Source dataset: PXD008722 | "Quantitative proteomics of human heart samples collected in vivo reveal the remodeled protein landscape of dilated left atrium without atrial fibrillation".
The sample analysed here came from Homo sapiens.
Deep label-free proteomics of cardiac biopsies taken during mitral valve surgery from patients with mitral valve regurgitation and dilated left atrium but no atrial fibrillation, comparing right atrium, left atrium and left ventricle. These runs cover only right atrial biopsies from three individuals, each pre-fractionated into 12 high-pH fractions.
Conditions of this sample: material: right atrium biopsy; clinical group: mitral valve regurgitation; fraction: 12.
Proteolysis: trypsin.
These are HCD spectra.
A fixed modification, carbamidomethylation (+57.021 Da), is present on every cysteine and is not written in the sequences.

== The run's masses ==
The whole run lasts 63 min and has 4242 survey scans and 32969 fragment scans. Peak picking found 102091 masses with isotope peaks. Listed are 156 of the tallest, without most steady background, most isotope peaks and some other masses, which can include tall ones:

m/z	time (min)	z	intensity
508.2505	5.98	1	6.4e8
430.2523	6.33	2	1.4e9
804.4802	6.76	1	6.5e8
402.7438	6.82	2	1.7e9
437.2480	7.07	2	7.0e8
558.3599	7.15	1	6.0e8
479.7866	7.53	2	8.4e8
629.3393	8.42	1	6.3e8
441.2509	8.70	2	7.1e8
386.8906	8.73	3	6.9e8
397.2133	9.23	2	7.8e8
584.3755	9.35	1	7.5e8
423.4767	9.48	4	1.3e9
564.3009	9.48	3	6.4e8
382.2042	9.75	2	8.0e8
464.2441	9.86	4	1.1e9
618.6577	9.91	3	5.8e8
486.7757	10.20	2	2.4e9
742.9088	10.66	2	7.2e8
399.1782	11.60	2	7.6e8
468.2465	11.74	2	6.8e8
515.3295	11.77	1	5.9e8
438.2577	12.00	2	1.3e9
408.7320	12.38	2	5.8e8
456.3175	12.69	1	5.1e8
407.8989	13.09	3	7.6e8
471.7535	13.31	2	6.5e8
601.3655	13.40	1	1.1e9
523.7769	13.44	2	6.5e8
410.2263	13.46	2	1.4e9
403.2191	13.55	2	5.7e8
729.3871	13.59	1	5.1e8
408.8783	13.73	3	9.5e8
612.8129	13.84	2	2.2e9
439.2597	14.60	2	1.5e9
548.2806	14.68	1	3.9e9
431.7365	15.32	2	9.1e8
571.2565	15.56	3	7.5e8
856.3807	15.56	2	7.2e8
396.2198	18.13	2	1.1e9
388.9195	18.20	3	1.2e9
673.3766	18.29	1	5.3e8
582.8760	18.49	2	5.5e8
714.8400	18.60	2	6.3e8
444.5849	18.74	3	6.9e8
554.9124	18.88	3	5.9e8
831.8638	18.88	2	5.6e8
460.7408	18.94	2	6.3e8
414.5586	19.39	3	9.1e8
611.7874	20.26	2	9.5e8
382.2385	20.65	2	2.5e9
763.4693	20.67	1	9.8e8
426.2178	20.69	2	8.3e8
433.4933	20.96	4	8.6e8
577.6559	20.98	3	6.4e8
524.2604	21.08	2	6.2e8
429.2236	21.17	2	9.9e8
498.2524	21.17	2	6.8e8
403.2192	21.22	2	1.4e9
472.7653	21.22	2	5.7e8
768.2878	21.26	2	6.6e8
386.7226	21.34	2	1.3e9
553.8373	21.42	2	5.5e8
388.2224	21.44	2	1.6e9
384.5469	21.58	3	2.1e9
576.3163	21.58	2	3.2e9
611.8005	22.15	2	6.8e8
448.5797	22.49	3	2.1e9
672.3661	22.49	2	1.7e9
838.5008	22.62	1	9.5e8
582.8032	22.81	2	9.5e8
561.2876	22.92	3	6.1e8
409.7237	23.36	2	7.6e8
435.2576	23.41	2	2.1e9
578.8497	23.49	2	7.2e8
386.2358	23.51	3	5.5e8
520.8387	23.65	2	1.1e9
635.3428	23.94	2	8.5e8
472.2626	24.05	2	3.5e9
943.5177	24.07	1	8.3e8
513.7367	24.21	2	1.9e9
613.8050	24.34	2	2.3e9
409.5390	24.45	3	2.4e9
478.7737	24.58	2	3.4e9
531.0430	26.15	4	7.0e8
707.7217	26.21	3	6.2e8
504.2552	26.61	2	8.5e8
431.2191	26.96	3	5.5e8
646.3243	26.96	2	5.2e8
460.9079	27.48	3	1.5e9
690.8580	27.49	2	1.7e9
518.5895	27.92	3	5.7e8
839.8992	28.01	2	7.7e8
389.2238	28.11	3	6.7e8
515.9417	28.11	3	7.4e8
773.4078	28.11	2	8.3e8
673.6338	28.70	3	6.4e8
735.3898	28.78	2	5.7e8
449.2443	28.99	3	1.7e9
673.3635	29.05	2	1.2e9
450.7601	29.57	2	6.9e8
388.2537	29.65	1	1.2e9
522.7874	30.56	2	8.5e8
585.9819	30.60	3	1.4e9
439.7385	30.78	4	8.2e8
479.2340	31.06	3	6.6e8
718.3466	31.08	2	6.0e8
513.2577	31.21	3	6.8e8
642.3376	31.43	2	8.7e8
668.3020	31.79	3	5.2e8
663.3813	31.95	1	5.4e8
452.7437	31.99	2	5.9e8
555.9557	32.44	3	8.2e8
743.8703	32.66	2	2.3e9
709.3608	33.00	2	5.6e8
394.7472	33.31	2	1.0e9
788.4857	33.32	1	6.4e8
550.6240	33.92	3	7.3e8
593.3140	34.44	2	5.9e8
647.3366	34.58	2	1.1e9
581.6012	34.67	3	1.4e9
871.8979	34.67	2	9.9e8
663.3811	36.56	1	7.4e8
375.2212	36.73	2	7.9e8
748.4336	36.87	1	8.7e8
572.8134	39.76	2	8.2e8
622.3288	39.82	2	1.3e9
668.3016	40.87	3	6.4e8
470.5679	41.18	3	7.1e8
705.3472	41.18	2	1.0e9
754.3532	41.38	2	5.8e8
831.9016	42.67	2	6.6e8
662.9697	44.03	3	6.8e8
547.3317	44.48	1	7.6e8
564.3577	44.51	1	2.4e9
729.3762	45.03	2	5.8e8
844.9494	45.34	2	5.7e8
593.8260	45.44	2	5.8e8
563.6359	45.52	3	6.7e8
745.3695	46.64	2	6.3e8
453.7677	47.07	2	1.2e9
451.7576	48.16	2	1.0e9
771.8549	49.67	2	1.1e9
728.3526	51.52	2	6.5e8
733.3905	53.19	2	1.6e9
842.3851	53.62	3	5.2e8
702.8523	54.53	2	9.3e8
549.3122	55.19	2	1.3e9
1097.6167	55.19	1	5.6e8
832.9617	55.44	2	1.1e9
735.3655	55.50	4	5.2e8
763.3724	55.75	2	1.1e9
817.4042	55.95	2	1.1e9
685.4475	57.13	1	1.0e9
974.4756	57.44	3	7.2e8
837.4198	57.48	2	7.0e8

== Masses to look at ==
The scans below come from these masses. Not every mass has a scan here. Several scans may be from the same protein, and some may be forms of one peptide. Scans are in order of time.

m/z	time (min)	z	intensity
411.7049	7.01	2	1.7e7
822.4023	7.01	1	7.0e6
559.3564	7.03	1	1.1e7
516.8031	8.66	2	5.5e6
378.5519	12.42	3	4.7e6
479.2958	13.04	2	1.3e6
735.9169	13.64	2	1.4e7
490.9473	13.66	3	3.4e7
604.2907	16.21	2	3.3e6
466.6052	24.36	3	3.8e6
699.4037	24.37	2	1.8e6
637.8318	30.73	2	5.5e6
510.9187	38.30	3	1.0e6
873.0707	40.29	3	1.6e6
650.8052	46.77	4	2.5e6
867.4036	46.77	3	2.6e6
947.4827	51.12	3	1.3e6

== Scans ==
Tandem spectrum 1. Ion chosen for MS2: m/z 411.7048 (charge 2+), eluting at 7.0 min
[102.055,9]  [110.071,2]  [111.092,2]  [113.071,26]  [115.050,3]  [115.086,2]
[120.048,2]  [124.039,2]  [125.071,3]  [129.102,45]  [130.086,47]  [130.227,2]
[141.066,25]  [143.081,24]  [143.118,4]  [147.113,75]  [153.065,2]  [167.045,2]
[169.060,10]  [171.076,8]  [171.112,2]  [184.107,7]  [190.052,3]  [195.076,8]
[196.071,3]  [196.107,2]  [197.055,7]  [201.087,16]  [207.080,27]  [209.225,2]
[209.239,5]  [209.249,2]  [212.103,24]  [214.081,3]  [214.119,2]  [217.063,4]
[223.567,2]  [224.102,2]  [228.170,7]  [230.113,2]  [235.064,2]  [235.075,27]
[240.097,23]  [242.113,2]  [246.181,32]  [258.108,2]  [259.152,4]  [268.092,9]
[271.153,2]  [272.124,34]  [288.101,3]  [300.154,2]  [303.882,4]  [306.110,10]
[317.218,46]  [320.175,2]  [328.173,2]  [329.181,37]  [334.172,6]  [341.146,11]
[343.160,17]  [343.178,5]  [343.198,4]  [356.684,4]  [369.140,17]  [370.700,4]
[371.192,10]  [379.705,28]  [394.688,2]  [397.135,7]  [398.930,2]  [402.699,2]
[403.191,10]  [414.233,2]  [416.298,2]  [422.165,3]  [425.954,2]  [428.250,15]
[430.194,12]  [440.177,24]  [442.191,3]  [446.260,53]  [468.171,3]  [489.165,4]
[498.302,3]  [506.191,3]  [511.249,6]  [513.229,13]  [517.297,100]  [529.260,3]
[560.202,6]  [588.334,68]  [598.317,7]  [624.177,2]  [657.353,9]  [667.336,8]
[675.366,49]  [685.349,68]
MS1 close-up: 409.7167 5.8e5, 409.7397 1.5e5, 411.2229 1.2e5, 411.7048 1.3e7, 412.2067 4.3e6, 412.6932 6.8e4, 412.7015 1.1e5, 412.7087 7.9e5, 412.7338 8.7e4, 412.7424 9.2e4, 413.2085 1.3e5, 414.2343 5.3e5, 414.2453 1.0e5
Peptide call: M[Oxidation]SAAEAVK [0.99]
Protein: Desmoplakin (DSP, P15924)
Peak identities:
- 102.06: imm(E)
- 115.09: internal AA-CO
- 120.05: a(1)
- 129.10: y(1)-H2O
- 130.09: y(1)-NH3
- 143.08: internal AA
- 143.12: internal AV-CO
- 147.11: y(1)
- 171.08: b(2)-CH4SO
- 171.11: internal AV
- 201.09: internal AE
- 207.08: a(2)
- 212.10: internal SAA-H2O
- 217.06: b(2)-H2O
- 228.17: y(2)-H2O
- 230.11: internal SAA
- 235.08: b(2)
- 242.11: b(3)-CH4SO
- 246.18: y(2)
- 259.15: y(5)²⁺
- 272.12: internal AAE
- 288.10: b(3)-H2O
- 300.15: internal EAV
- 306.11: b(3)
- 317.22: y(3)
- 329.18: y(7)-H2O²⁺
- 343.16: internal AAEA
- 371.19: internal AEAV
- 379.71: prec-CH4SO²⁺
- 402.70: prec-H2O²⁺
- 403.19: prec-NH3²⁺
- 428.25: y(4)-H2O
- 442.19: b(5)-CH4SO
- 446.26: y(4)
- 506.19: b(5)
- 513.23: b(6)-CH4SO
- 517.30: y(5)
- 588.33: y(6)
- 657.35: y(7)-H2O
- 675.37: y(7)

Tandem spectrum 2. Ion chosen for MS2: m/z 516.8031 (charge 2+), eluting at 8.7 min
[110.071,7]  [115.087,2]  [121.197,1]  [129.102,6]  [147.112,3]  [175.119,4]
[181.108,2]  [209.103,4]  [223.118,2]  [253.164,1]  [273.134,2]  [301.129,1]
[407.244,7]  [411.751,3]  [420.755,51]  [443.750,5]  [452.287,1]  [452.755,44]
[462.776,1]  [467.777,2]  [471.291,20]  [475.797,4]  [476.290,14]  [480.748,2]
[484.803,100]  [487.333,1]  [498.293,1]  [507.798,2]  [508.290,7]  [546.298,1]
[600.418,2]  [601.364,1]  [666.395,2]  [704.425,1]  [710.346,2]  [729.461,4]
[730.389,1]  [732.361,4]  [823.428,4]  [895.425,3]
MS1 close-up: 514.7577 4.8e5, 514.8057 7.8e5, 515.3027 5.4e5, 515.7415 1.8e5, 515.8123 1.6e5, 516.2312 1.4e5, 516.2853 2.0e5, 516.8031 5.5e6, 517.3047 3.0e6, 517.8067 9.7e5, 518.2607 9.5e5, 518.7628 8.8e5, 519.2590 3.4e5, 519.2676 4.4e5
Peptide call: M[Oxidation]RELLARK [0.90]
Protein: Stress-70 protein, mitochondrial (HSPA9, P38646)
Peak identities:
- 129.10: y(1)-H2O
- 147.11: y(1)
- 443.75: b(7)²⁺
- 484.80: prec-CH4SO²⁺
- 487.33: y(4)
- 507.80: prec-H2O²⁺
- 508.29: prec-NH3²⁺
- 600.42: y(5)
- 666.40: b(6)-CH4SO
- 729.46: y(6)
- 730.39: b(6)

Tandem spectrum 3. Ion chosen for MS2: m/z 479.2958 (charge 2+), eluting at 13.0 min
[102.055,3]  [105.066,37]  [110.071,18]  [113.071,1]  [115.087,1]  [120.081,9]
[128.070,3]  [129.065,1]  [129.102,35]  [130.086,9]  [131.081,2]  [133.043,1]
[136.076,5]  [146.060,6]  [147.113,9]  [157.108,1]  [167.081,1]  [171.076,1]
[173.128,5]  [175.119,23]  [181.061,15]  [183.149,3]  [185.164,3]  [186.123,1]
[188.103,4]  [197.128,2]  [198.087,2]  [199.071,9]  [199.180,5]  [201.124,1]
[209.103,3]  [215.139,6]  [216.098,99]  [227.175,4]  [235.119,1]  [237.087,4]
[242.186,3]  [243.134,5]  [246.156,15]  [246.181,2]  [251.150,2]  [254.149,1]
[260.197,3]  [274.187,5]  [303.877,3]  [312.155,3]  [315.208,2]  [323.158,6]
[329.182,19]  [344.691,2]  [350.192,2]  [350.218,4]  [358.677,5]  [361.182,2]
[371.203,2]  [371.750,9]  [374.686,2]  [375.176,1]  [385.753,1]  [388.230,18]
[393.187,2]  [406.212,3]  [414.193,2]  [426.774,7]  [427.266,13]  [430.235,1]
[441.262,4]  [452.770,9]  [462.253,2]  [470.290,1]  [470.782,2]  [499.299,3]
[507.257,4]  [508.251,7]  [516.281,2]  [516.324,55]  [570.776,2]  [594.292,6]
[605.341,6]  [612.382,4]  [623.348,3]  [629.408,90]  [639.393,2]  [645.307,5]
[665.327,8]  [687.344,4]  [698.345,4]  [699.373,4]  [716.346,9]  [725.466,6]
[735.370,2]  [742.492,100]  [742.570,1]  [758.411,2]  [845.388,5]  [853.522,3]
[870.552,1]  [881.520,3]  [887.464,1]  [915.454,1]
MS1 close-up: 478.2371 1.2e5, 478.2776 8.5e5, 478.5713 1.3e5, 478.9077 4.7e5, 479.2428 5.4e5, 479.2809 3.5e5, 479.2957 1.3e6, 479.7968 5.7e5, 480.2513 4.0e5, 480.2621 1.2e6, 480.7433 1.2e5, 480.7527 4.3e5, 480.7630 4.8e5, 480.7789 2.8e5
Peptide call: SQILKNVR [0.99]
Protein: Inter-alpha-trypsin inhibitor heavy chain H1 (ITIH1, P19827)
Peak identities:
- 157.11: y(1)-H2O
- 175.12: y(1)
- 188.10: a(2)
- 198.09: b(2)-H2O
- 199.07: b(2)-NH3
- 199.18: internal IL-CO
- 216.10: b(2)
- 227.18: internal IL
- 242.19: internal LK
- 274.19: y(2)
- 312.16: b(3)-NH3
- 315.21: y(5)²⁺
- 329.18: b(3)
- 371.20: y(3)-NH3
- 371.75: y(6)²⁺
- 388.23: y(3)
- 427.27: y(7)-NH3²⁺
- 470.29: prec-H2O²⁺
- 470.78: prec-NH3²⁺
- 499.30: y(4)-NH3
- 516.32: y(4)
- 612.38: y(5)-NH3
- 629.41: y(5)
- 725.47: y(6)-NH3
- 742.49: y(6)
- 853.52: y(7)-NH3
- 870.55: y(7)

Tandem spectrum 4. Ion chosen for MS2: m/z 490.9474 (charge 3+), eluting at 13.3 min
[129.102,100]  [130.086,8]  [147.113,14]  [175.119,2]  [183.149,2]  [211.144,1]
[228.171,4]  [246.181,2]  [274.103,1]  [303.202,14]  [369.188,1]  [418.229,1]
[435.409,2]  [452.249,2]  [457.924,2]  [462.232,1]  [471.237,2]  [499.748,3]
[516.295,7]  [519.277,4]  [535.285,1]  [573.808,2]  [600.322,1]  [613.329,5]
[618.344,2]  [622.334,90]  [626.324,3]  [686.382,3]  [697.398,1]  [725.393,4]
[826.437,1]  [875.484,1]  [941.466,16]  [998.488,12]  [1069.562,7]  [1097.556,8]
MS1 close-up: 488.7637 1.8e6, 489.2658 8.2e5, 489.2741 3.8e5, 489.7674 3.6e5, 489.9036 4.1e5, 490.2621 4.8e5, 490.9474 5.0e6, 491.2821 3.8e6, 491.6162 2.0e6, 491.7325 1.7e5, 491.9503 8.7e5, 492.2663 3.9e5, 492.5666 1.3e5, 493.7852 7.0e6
Peptide call: VKPDRTGVVTDGVK [0.99]
Protein: Electron transfer flavoprotein subunit beta (ETFB, P38117)
Peak identities:
- 129.10: y(1)-H2O
- 130.09: y(1)-NH3
- 147.11: y(1)
- 211.14: b(2)-NH3
- 228.17: b(2)
- 246.18: y(2)
- 274.10: internal TDG
- 303.20: y(3)
- 369.19: internal PDR
- 418.23: y(4)
- 457.92: y(13)³⁺
- 516.30: y(10)²⁺
- 519.28: y(5)
- 573.81: y(11)²⁺
- 613.33: b(12)²⁺
- 618.34: y(6)
- 622.33: y(12)²⁺
- 626.32: internal PDRTGV
- 686.38: y(13)²⁺
- 697.40: b(6)
- 875.48: y(9)

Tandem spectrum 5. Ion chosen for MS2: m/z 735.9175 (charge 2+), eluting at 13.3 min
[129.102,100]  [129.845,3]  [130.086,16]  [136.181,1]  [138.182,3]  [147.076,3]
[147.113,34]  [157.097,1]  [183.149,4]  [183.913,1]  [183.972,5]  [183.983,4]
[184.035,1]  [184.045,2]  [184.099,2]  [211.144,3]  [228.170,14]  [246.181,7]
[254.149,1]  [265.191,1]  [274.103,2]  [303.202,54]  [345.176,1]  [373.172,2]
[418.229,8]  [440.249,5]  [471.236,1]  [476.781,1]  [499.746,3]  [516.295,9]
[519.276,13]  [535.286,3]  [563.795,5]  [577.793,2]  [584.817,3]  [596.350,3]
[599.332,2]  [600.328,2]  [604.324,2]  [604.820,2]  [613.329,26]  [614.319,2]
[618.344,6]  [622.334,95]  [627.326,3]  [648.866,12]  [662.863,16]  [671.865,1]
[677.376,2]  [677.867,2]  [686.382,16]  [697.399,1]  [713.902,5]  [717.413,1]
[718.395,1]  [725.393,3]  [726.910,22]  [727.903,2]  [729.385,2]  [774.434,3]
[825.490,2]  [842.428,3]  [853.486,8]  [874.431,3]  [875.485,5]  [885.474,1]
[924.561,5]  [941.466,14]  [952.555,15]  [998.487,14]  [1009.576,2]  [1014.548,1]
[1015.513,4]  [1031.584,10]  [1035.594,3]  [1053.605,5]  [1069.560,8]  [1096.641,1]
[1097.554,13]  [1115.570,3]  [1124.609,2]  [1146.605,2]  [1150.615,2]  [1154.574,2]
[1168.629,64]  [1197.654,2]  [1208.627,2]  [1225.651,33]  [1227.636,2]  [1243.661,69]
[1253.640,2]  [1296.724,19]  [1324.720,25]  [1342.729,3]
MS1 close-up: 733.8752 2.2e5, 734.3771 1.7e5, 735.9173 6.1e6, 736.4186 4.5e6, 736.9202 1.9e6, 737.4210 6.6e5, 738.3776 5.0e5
Same neutral mass as scan 4, in a different charge state and at about the same time. The peaks in common include that scan's y(3), y(4), y(5), y(6), y(9), y(10)²⁺, y(12)²⁺ and y(13)²⁺.
Peptide call: VKPDRTGVVTDGVK [0.99]
Protein: Electron transfer flavoprotein subunit beta (ETFB, P38117)
Peak identities:
- 129.10: y(1)-H2O
- 130.09: y(1)-NH3
- 147.11: y(1)
- 157.10: internal GV
- 211.14: b(2)-NH3
- 228.17: b(2)
- 246.18: y(2)
- 274.10: internal TDG
- 303.20: y(3)
- 373.17: internal VTDG
- 418.23: y(4)
- 440.25: b(4)
- 476.78: b(9)²⁺
- 516.30: y(10)²⁺
- 519.28: y(5)
- 584.82: b(11)²⁺
- 596.35: b(5)
- 600.33: y(6)-H2O
- 604.32: b(12)-H2O²⁺
- 604.82: b(12)-NH3²⁺
- 613.33: b(12)²⁺
- 618.34: y(6)
- 622.33: y(12)²⁺
- 662.86: b(13)²⁺
- 677.38: y(13)-H2O²⁺
- 677.87: y(13)-NH3²⁺
- 686.38: y(13)²⁺
- 697.40: b(6)
- 717.41: y(7)
- 726.91: prec-H2O²⁺
- 774.43: y(8)
- 825.49: a(8)
- 853.49: b(8)
- 875.49: y(9)
- 924.56: a(9)
- 952.56: b(9)
- 1014.55: y(10)-NH3
- 1031.58: y(10)
- 1035.59: b(10)-H2O
- 1053.61: b(10)
- 1146.61: y(11)
- 1150.62: b(11)-H2O
- 1168.63: b(11)
- 1197.65: a(12)
- 1208.63: b(12)-NH3
- 1225.65: b(12)
- 1243.66: y(12)
- 1296.72: a(13)
- 1324.72: b(13)

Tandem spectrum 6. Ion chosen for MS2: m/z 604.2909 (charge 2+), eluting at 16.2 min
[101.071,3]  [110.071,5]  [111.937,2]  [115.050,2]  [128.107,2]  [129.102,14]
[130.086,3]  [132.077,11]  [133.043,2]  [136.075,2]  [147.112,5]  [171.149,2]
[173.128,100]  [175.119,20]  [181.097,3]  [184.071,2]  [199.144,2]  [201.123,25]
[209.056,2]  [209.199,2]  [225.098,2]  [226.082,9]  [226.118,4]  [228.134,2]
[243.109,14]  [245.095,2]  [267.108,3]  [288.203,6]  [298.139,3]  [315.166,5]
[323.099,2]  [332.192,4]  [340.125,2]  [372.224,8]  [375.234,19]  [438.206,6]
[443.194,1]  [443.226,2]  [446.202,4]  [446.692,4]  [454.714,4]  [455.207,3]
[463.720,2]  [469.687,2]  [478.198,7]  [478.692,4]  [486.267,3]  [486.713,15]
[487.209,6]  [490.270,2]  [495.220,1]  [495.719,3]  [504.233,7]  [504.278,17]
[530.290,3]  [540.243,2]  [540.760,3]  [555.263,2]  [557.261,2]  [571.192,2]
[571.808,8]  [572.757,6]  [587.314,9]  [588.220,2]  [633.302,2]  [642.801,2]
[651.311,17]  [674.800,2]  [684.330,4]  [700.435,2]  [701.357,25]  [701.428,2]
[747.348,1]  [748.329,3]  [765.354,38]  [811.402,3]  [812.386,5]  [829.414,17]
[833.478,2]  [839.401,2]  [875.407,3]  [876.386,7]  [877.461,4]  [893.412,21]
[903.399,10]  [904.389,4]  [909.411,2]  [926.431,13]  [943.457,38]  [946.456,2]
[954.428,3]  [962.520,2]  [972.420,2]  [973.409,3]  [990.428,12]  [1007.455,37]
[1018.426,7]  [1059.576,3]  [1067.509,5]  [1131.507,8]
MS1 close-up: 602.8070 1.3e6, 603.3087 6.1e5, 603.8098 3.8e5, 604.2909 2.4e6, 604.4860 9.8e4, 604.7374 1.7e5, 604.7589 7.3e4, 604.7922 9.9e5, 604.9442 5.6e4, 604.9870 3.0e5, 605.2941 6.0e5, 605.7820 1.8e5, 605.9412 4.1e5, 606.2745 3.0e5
Peptide call: SLNQNM[Oxidation]ESLR [0.99]
Protein: Spectrin alpha chain, erythrocytic 1 (SPTA1, P02549)
Peak identities:
- 101.07: imm(Q)
- 173.13: a(2)
- 175.12: y(1)
- 201.12: b(2)
- 228.13: internal LN
- 243.11: internal NQ
- 288.20: y(2)
- 298.14: b(3)-NH3
- 315.17: b(3)
- 375.23: y(3)
- 438.21: y(7)-H2O²⁺
- 443.23: b(4)
- 486.27: y(4)-H2O
- 495.72: y(8)-NH3²⁺
- 504.23: y(8)²⁺
- 504.28: y(4)
- 540.24: b(5)-NH3
- 557.26: b(5)
- 587.31: y(5)-CH4SO
- 633.30: y(5)-H2O
- 651.31: y(5)
- 701.36: y(6)-CH4SO
- 747.35: y(6)-H2O
- 748.33: y(6)-NH3
- 765.35: y(6)
- 829.41: y(7)-CH4SO
- 875.41: y(7)-H2O
- 876.39: y(7)-NH3
- 893.41: y(7)
- 943.46: y(8)-CH4SO
- 990.43: y(8)-NH3
- 1007.46: y(8)

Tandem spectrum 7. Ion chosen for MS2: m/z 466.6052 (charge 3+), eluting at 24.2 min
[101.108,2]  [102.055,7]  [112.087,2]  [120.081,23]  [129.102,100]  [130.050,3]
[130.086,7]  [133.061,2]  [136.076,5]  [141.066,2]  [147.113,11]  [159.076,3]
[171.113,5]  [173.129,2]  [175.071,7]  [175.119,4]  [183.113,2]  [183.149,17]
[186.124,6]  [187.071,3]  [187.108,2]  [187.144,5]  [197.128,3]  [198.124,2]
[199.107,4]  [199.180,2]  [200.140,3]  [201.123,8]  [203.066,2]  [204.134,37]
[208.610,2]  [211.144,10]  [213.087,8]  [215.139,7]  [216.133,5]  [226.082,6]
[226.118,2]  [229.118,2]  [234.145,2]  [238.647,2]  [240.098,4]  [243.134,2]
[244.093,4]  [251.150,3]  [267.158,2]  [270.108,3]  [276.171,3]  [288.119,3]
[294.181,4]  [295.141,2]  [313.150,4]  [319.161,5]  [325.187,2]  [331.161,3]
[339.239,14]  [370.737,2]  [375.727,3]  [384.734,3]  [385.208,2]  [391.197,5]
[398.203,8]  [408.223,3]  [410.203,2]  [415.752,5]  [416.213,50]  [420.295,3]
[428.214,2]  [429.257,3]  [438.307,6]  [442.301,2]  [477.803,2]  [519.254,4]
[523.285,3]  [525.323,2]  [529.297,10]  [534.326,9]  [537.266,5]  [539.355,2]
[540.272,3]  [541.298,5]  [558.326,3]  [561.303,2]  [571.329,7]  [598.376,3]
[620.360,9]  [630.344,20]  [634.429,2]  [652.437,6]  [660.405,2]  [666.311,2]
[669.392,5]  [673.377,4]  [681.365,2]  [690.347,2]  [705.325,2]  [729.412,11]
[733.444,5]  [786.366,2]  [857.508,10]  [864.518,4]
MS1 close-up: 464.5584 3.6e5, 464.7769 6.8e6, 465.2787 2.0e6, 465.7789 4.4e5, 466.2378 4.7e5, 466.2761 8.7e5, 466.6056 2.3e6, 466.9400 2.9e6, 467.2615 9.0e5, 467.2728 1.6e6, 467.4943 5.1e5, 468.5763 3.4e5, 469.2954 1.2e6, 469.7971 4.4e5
Peptide call: DSKPIKVTLPDGK [0.99]
Protein: Threonine--tRNA ligase 1, cytoplasmic (TARS1, P26639)
Peak identities:
- 101.11: imm(K)
- 129.10: y(1)-H2O
- 130.09: y(1)-NH3
- 147.11: y(1)
- 175.07: a(2)
- 186.12: y(2)-H2O
- 187.11: y(2)-NH3
- 203.07: b(2)
- 204.13: y(2)
- 208.61: y(4)²⁺
- 270.11: internal PDG
- 313.15: b(3)-H2O
- 319.16: y(3)
- 331.16: b(3)
- 339.24: internal KPI
- 375.73: b(7)-H2O²⁺
- 384.73: b(7)²⁺
- 398.20: y(4)-H2O
- 410.20: b(4)-H2O
- 416.21: y(4)
- 428.21: b(4)
- 429.26: y(8)²⁺
- 438.31: internal PIKV
- 442.30: internal IKVT
- 523.29: b(5)-H2O
- 525.32: y(10)-H2O²⁺
- 529.30: y(5)
- 534.33: y(10)²⁺
- 539.36: internal PIKVT
- 541.30: b(5)
- 598.38: y(11)²⁺
- 630.34: y(6)
- 652.44: internal PIKVTL
- 669.39: b(6)
- 729.41: y(7)
- 857.51: y(8)

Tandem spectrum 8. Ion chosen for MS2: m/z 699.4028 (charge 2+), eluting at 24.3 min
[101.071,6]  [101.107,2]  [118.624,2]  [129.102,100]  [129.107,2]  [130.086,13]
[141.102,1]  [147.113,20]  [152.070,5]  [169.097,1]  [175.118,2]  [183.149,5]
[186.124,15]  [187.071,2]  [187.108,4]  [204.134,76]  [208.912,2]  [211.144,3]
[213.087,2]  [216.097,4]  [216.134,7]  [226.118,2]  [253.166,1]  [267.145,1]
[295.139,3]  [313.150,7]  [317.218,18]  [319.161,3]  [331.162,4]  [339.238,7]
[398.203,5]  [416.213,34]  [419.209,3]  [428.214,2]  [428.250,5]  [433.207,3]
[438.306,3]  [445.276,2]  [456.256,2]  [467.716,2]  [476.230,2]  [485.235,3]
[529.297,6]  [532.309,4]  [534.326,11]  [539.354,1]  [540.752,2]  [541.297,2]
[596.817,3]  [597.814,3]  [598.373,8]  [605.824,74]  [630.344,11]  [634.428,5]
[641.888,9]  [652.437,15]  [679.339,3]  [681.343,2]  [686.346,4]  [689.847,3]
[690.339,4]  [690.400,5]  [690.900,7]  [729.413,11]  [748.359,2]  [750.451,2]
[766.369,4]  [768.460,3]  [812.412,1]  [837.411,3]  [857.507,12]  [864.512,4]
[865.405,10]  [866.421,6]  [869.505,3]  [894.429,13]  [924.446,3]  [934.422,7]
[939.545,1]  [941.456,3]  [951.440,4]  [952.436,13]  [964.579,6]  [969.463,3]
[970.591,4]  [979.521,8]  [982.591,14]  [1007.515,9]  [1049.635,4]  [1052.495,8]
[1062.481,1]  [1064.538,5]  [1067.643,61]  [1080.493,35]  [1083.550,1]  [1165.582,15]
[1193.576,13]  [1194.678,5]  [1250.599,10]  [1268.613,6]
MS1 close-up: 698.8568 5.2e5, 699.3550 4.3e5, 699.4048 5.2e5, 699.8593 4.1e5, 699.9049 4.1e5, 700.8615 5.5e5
Same neutral mass as scan 7, in a different charge state and at about the same time. Shared peaks include that scan's y(3), y(4), y(5), y(6), y(7), y(8), y(10)²⁺ and y(11)²⁺.
Peptide call: DSKPIKVTLPDGK [0.99]
Protein: Threonine--tRNA ligase 1, cytoplasmic (TARS1, P26639)
Peak identities:
- 101.11: imm(K)
- 129.10: y(1)-H2O
- 130.09: y(1)-NH3
- 147.11: y(1)
- 186.12: y(2)-H2O
- 187.11: y(2)-NH3
- 204.13: y(2)
- 313.15: b(3)-H2O
- 319.16: y(3)
- 331.16: b(3)
- 339.24: internal KPI
- 398.20: y(4)-H2O
- 416.21: y(4)
- 428.21: b(4)
- 438.31: internal PIKV
- 529.30: y(5)
- 534.33: y(10)²⁺
- 539.35: internal PIKVT
- 541.30: b(5)
- 598.37: y(11)²⁺
- 630.34: y(6)
- 641.89: y(12)²⁺
- 652.44: internal PIKVTL
- 690.40: prec-H2O²⁺
- 690.90: prec-H2O²⁺+i
- 729.41: y(7)
- 750.45: b(7)-H2O
- 768.46: b(7)
- 857.51: y(8)
- 869.51: b(8)
- 964.58: b(9)-H2O
- 970.59: y(9)
- 982.59: b(9)
- 1049.64: y(10)-H2O
- 1067.64: y(10)
- 1194.68: b(11)

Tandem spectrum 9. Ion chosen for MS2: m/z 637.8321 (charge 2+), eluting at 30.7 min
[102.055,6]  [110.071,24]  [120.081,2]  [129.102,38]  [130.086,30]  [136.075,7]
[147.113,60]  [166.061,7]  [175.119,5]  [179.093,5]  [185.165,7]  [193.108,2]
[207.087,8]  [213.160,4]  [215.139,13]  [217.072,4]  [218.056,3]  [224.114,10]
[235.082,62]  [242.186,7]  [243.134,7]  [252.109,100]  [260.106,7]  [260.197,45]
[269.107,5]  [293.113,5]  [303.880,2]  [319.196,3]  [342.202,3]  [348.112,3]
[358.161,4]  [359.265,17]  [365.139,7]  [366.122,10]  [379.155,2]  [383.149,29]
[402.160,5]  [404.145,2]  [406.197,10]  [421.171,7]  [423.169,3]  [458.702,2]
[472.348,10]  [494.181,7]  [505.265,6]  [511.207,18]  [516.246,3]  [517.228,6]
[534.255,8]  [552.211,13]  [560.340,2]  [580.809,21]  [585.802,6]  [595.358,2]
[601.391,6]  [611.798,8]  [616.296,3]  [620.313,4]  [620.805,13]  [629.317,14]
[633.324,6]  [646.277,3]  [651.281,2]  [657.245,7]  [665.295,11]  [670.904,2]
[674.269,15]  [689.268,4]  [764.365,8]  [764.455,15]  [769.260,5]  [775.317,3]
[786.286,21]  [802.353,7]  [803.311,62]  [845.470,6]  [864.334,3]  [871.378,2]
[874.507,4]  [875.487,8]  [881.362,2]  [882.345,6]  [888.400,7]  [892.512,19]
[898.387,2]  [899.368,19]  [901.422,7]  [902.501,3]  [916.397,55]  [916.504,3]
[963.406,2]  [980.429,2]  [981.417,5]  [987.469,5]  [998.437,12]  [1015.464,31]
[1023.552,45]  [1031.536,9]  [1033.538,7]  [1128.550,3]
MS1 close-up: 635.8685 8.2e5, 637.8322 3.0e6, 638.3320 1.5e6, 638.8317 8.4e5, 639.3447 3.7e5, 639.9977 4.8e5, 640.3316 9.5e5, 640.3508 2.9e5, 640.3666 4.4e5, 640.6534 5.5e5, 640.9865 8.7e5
Peptide call: NHMQYEIVIK [0.99]
Protein: Inter-alpha-trypsin inhibitor heavy chain H1 (ITIH1, P19827)
Peak identities:
- 102.06: imm(E)
- 110.07: imm(H)
- 129.10: y(1)-H2O
- 130.09: y(1)-NH3
- 136.08: imm(Y)
- 147.11: y(1)
- 185.17: internal IV-CO
- 213.16: internal IV
- 215.14: internal EI-CO
- 224.11: a(2)
- 235.08: b(2)-NH3
- 242.19: y(2)-H2O
- 243.13: internal EI
- 252.11: b(2)
- 260.11: internal MQ
- 260.20: y(2)
- 269.11: internal HM
- 293.11: internal YE
- 342.20: internal EIV
- 359.27: y(3)
- 365.14: b(3)-H2O
- 366.12: b(3)-NH3
- 383.15: b(3)
- 402.16: b(6)²⁺
- 406.20: internal YEI
- 421.17: internal QYE
- 423.17: internal MQY
- 458.70: b(7)²⁺
- 472.35: y(4)
- 494.18: b(4)-NH3
- 505.27: internal YEIV
- 511.21: b(4)
- 534.26: internal QYEI
- 552.21: internal MQYE
- 580.81: y(9)²⁺
- 601.39: y(5)
- 629.32: prec-NH3²⁺
- 646.28: a(5)
- 657.25: b(5)-NH3
- 674.27: b(5)
- 764.46: y(6)
- 775.32: a(6)
- 786.29: b(6)-NH3
- 803.31: b(6)
- 874.51: y(7)-H2O
- 875.49: y(7)-NH3
- 888.40: a(7)
- 892.51: y(7)
- 898.39: b(7)-H2O
- 899.37: b(7)-NH3
- 916.40: b(7)
- 987.47: a(8)
- 998.44: b(8)-NH3
- 1015.46: b(8)
- 1023.55: y(8)
- 1128.55: b(9)

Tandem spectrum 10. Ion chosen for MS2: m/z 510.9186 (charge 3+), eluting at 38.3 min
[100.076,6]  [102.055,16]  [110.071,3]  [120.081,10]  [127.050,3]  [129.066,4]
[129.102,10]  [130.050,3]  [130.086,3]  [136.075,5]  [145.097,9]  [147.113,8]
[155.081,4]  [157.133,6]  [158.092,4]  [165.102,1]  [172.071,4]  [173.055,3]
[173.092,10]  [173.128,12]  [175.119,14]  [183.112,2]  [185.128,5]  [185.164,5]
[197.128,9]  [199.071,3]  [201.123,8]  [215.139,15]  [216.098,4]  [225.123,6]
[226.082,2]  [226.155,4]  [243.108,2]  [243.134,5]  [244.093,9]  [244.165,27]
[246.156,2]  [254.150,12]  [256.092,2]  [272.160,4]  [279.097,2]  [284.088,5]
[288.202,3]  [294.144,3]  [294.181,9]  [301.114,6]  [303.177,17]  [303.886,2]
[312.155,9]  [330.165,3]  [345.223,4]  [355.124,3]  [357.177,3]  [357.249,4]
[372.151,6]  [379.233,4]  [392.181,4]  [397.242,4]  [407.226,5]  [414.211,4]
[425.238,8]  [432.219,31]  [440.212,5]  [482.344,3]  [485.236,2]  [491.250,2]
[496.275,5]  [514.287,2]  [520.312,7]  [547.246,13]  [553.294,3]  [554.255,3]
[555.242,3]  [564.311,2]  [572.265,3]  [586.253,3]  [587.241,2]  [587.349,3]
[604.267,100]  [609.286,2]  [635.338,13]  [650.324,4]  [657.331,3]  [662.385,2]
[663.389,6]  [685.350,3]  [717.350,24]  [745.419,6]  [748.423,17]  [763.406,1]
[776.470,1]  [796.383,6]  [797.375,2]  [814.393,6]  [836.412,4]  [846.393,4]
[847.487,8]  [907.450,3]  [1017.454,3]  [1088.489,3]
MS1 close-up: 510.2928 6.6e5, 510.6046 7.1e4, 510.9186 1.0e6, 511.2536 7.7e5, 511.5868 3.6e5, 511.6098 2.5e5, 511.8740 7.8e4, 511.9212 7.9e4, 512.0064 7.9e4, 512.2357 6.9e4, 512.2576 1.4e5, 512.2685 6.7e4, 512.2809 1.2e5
Peptide call: ELSLAGNELGDEGAR [0.99]
Protein: Ribonuclease inhibitor (RNH1, P13489)
Peak identities:
- 102.06: a(1)
- 129.07: internal AG
- 157.13: internal LA-CO
- 158.09: y(1)-NH3
- 172.07: internal GN
- 173.06: internal GD
- 173.13: internal LS-CO
- 175.12: y(1)
- 183.11: internal LS-H2O
- 185.13: internal LA
- 201.12: internal LS
- 215.14: a(2)
- 216.10: internal NE-CO
- 225.12: b(2)-H2O
- 226.08: internal NE-H2O
- 243.11: internal AGN
- 243.13: b(2)
- 244.09: internal NE
- 246.16: y(2)
- 254.15: internal SLA-H2O
- 272.16: internal SLA
- 301.11: internal GNE
- 303.18: y(3)
- 312.16: b(3)-H2O
- 330.17: b(3)
- 357.18: internal NEL
- 372.15: internal AGNE
- 414.21: y(4)-H2O
- 425.24: b(4)-H2O
- 432.22: y(4)
- 496.28: b(5)-H2O
- 514.29: b(5)
- 547.25: y(5)
- 553.29: b(6)-H2O
- 586.25: y(6)-H2O
- 587.24: y(6)-NH3
- 604.27: y(6)
- 685.35: b(7)
- 717.35: y(7)
- 796.38: b(8)-H2O
- 814.39: b(8)
- 846.39: y(8)
- 1017.45: y(10)
- 1088.49: y(11)

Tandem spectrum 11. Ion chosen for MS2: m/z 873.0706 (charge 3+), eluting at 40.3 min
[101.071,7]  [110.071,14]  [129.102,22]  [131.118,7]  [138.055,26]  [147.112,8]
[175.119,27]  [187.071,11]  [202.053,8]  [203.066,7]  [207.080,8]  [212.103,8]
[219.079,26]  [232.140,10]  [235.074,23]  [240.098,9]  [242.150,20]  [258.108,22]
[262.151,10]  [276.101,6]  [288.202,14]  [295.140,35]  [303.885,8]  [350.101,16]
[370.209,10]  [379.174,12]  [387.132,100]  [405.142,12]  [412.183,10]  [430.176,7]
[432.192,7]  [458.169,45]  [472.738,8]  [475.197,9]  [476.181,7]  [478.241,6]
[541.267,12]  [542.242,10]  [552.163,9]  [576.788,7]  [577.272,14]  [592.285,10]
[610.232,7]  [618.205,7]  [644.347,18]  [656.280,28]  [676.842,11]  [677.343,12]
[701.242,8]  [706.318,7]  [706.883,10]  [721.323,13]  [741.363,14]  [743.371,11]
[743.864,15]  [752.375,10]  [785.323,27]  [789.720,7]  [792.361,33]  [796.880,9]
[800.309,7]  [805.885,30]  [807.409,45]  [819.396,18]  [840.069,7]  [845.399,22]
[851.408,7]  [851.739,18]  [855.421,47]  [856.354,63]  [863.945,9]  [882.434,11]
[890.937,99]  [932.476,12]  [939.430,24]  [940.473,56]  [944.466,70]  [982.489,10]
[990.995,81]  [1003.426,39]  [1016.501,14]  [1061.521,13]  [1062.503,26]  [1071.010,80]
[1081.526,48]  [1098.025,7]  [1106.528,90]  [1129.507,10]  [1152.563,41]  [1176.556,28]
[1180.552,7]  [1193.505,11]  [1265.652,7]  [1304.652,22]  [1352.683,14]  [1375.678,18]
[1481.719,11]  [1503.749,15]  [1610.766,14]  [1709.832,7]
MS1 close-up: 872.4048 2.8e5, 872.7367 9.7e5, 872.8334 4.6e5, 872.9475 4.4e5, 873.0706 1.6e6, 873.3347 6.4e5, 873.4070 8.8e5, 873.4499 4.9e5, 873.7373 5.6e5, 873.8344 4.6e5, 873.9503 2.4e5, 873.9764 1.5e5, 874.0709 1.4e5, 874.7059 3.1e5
Peptide call: EGAM[Oxidation]ACTVAVEESIAHHYNNQIR picked at isotope +1 [0.99]
Protein: NADPH-dependent 3-demethoxyubiquinone 3-hydroxylase, mitochondrial (COQ7, Q99807)
Peak identities:
- 101.07: imm(Q)
- 110.07: imm(H)
- 175.12: y(1)
- 187.07: b(2)
- 219.08: internal AM[Oxidation]
- 240.10: b(3)-H2O
- 242.15: internal QI
- 258.11: b(3)
- 276.10: internal GAM[Oxidation]
- 288.20: y(2)
- 387.13: b(4)-H2O
- 405.14: b(4)
- 412.18: b(5)-CH4SO
- 432.19: internal ACTV
- 458.17: b(5)-H2O
- 472.74: y(7)²⁺
- 476.18: b(5)
- 541.27: y(8)²⁺
- 576.79: y(9)²⁺
- 618.21: b(6)-H2O
- 644.35: y(5)
- 676.84: y(11)²⁺
- 677.34: y(11)²⁺+i
- 741.36: y(12)²⁺
- 796.88: y(13)-H2O²⁺
- 805.89: y(13)²⁺
- 807.41: y(6)
- 855.42: y(14)²⁺
- 890.94: y(15)²⁺
- 940.47: y(16)²⁺
- 944.47: y(7)
- 982.49: y(17)-NH3²⁺
- 991.00: y(17)²⁺
- 1062.50: y(18)-NH3²⁺
- 1071.01: y(18)²⁺
- 1081.53: y(8)
- 1098.03: y(19)-NH3²⁺
- 1106.53: y(19)²⁺
- 1152.56: y(9)
- 1265.65: y(10)
- 1352.68: y(11)
- 1481.72: y(12)
- 1610.77: y(13)
- 1709.83: y(14)

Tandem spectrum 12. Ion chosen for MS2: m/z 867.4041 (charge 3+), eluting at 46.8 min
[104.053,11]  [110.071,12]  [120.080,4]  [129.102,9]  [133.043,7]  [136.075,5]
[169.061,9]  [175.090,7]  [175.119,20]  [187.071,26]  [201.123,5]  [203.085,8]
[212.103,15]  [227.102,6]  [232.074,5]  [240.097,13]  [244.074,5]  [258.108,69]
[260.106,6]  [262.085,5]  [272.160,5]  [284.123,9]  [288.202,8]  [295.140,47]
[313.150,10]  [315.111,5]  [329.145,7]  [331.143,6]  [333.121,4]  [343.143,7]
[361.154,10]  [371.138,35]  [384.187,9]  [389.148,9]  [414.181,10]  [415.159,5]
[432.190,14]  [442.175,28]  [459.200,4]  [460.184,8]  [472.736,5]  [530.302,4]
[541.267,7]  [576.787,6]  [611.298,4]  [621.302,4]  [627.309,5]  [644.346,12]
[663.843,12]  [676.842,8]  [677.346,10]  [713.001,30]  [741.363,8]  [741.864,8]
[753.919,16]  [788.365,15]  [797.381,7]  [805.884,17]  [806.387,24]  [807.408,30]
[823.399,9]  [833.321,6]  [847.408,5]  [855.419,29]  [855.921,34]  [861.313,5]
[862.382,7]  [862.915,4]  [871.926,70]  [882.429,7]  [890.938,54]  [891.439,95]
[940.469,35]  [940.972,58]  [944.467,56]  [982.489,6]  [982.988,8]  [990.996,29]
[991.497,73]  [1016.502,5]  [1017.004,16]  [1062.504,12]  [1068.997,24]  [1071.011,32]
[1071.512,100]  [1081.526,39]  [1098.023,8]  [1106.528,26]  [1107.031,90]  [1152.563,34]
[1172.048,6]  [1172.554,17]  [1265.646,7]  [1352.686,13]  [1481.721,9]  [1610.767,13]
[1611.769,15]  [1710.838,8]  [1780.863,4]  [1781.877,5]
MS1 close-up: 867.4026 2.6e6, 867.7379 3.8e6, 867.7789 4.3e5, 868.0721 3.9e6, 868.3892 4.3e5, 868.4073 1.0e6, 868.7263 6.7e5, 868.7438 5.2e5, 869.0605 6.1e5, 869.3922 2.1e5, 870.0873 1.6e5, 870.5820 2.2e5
Peptide call: EGAMACTVAVEESIAHHYNNQIR [0.99]
Protein: NADPH-dependent 3-demethoxyubiquinone 3-hydroxylase, mitochondrial (COQ7, Q99807)
Peak identities:
- 104.05: imm(M)
- 110.07: imm(H)
- 133.04: imm(C(cam))
- 136.08: imm(Y)
- 169.06: b(2)-H2O
- 175.09: internal AM-CO
- 175.12: y(1)
- 187.07: b(2)
- 201.12: internal TV
- 203.09: internal AM
- 232.07: internal AC
- 240.10: b(3)-H2O
- 244.07: internal CT-H2O
- 258.11: b(3)
- 260.11: internal GAM
- 262.09: internal CT
- 272.16: internal TVA
- 288.20: y(2)
- 315.11: internal ACT-H2O
- 331.14: internal GAMA
- 333.12: internal ACT
- 361.15: a(4)
- 371.14: b(4)-H2O
- 389.15: b(4)
- 432.19: a(5)
- 442.18: b(5)-H2O
- 460.18: b(5)
- 472.74: y(7)²⁺
- 530.30: y(4)
- 541.27: y(8)²⁺
- 576.79: y(9)²⁺
- 644.35: y(5)
- 676.84: y(11)²⁺
- 677.35: y(11)²⁺+i
- 741.36: y(12)²⁺
- 741.86: y(12)²⁺+i
- 805.88: y(13)²⁺
- 806.39: y(13)²⁺+i
- 807.41: y(6)
- 855.42: y(14)²⁺
- 855.92: y(14)²⁺+i
- 882.43: y(15)-NH3²⁺
- 890.94: y(15)²⁺
- 891.44: y(15)²⁺+i
- 940.47: y(16)²⁺
- 940.97: y(16)²⁺+i
- 944.47: y(7)
- 982.49: y(17)-NH3²⁺
- 982.99: y(17)-NH3²⁺+i
- 991.00: y(17)²⁺
- 1062.50: y(18)-NH3²⁺
- 1071.01: y(18)²⁺
- 1081.53: y(8)
- 1098.02: y(19)-NH3²⁺
- 1106.53: y(19)²⁺
- 1152.56: y(9)
- 1172.05: y(20)²⁺
- 1265.65: y(10)
- 1352.69: y(11)
- 1481.72: y(12)
- 1610.77: y(13)
- 1611.77: y(13)+i
- 1780.86: y(15)
- 1781.88: y(15)+i

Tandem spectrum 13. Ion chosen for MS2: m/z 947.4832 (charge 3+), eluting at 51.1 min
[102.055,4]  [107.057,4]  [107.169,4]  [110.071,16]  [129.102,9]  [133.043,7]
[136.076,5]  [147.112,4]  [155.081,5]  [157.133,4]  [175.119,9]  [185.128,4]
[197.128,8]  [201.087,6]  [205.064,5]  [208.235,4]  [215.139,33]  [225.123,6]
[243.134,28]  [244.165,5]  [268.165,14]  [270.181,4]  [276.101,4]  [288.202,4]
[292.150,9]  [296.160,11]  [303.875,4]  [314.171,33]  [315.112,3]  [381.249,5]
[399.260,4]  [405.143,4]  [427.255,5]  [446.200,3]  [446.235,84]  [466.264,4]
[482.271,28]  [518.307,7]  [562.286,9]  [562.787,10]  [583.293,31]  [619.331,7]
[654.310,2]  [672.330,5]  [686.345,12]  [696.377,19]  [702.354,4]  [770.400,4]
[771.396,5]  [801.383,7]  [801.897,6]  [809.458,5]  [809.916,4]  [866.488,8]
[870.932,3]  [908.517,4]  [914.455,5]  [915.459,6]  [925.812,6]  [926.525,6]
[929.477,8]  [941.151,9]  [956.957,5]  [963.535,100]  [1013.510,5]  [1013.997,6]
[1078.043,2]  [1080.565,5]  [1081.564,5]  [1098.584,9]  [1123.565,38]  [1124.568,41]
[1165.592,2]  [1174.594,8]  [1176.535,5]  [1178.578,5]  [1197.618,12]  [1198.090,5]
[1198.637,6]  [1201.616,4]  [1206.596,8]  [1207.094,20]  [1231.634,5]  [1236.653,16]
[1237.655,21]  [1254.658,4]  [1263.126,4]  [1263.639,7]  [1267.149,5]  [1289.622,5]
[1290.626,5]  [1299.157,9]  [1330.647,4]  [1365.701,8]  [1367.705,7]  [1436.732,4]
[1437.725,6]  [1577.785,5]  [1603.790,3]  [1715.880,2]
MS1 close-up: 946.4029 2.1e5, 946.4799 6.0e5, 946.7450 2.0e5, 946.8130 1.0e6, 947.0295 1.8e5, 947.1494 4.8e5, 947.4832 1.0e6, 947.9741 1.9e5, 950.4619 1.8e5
Peptide call: ELALGSNKLGDVGM[Oxidation]AELCPGLLHPSSR picked at isotope +3 [0.99]
Protein: Ribonuclease inhibitor (RNH1, P13489)
Peak identities:
- 102.06: a(1)
- 110.07: imm(H)
- 133.04: imm(C(cam))
- 155.08: internal PG
- 157.13: internal LA-CO
- 175.12: y(1)
- 185.13: internal LA
- 201.09: internal AE
- 205.06: internal GM[Oxidation]
- 215.14: a(2)
- 225.12: b(2)-H2O
- 243.13: b(2)
- 268.17: internal PGL
- 276.10: internal GM[Oxidation]A
- 292.15: y(5)²⁺
- 296.16: b(3)-H2O
- 314.17: b(3)
- 315.11: internal CPG
- 381.25: internal PGLL
- 399.26: a(4)
- 405.14: internal GM[Oxidation]AE
- 427.26: b(4)
- 446.24: y(4)
- 466.26: b(5)-H2O
- 482.27: y(9)²⁺
- 518.31: internal PGLLH
- 562.29: y(10)²⁺
- 562.79: y(10)²⁺+i
- 583.29: y(5)
- 696.38: y(6)
- 809.46: y(7)
- 866.49: y(8)
- 908.52: b(9)-H2O
- 926.53: b(9)
- 963.54: y(9)
- 1080.57: b(11)-H2O
- 1081.56: b(11)-H2O+i
- 1098.58: b(11)
- 1123.57: y(10)
- 1124.57: y(10)+i
- 1236.65: y(11)
- 1237.66: y(11)+i
- 1254.66: b(13)
- 1365.70: y(12)
- 1436.73: y(13)
- 1437.73: y(13)+i

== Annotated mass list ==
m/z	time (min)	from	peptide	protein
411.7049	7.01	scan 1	M[Oxidation]SAAEAVK	DSP
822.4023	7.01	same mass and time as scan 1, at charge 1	M[Oxidation]SAAEAVK	DSP
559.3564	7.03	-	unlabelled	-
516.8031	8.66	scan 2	M[Oxidation]RELLARK	HSPA9
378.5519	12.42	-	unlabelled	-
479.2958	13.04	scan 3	SQILKNVR	ITIH1
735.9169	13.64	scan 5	VKPDRTGVVTDGVK	ETFB
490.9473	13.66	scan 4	VKPDRTGVVTDGVK	ETFB
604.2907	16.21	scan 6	SLNQNM[Oxidation]ESLR	SPTA1
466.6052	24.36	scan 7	DSKPIKVTLPDGK	TARS1
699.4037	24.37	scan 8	DSKPIKVTLPDGK	TARS1
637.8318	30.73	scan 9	NHMQYEIVIK	ITIH1
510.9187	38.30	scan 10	ELSLAGNELGDEGAR	RNH1
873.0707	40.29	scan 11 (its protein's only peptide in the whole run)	EGAM[Oxidation]ACTVAVEESIAHHYNNQIR picked at isotope +1	COQ7 (rests on one peptide)
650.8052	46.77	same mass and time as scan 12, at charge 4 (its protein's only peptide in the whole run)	EGAMACTVAVEESIAHHYNNQIR	COQ7 (rests on one peptide)
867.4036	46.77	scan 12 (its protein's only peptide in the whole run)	EGAMACTVAVEESIAHHYNNQIR	COQ7 (rests on one peptide)
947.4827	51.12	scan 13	ELALGSNKLGDVGM[Oxidation]AELCPGLLHPSSR picked at isotope +3	RNH1

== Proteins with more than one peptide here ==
- Scans 3 and 9: 2 peptides of Inter-alpha-trypsin inhibitor heavy chain H1 (ITIH1, P19827). These scans cover residues 171-180 and 414-421 of its 911 residues.
- Scans 10 and 13: 2 peptides of Ribonuclease inhibitor (RNH1, P13489). These scans cover residues 231-257 and 288-302 of its 461 residues.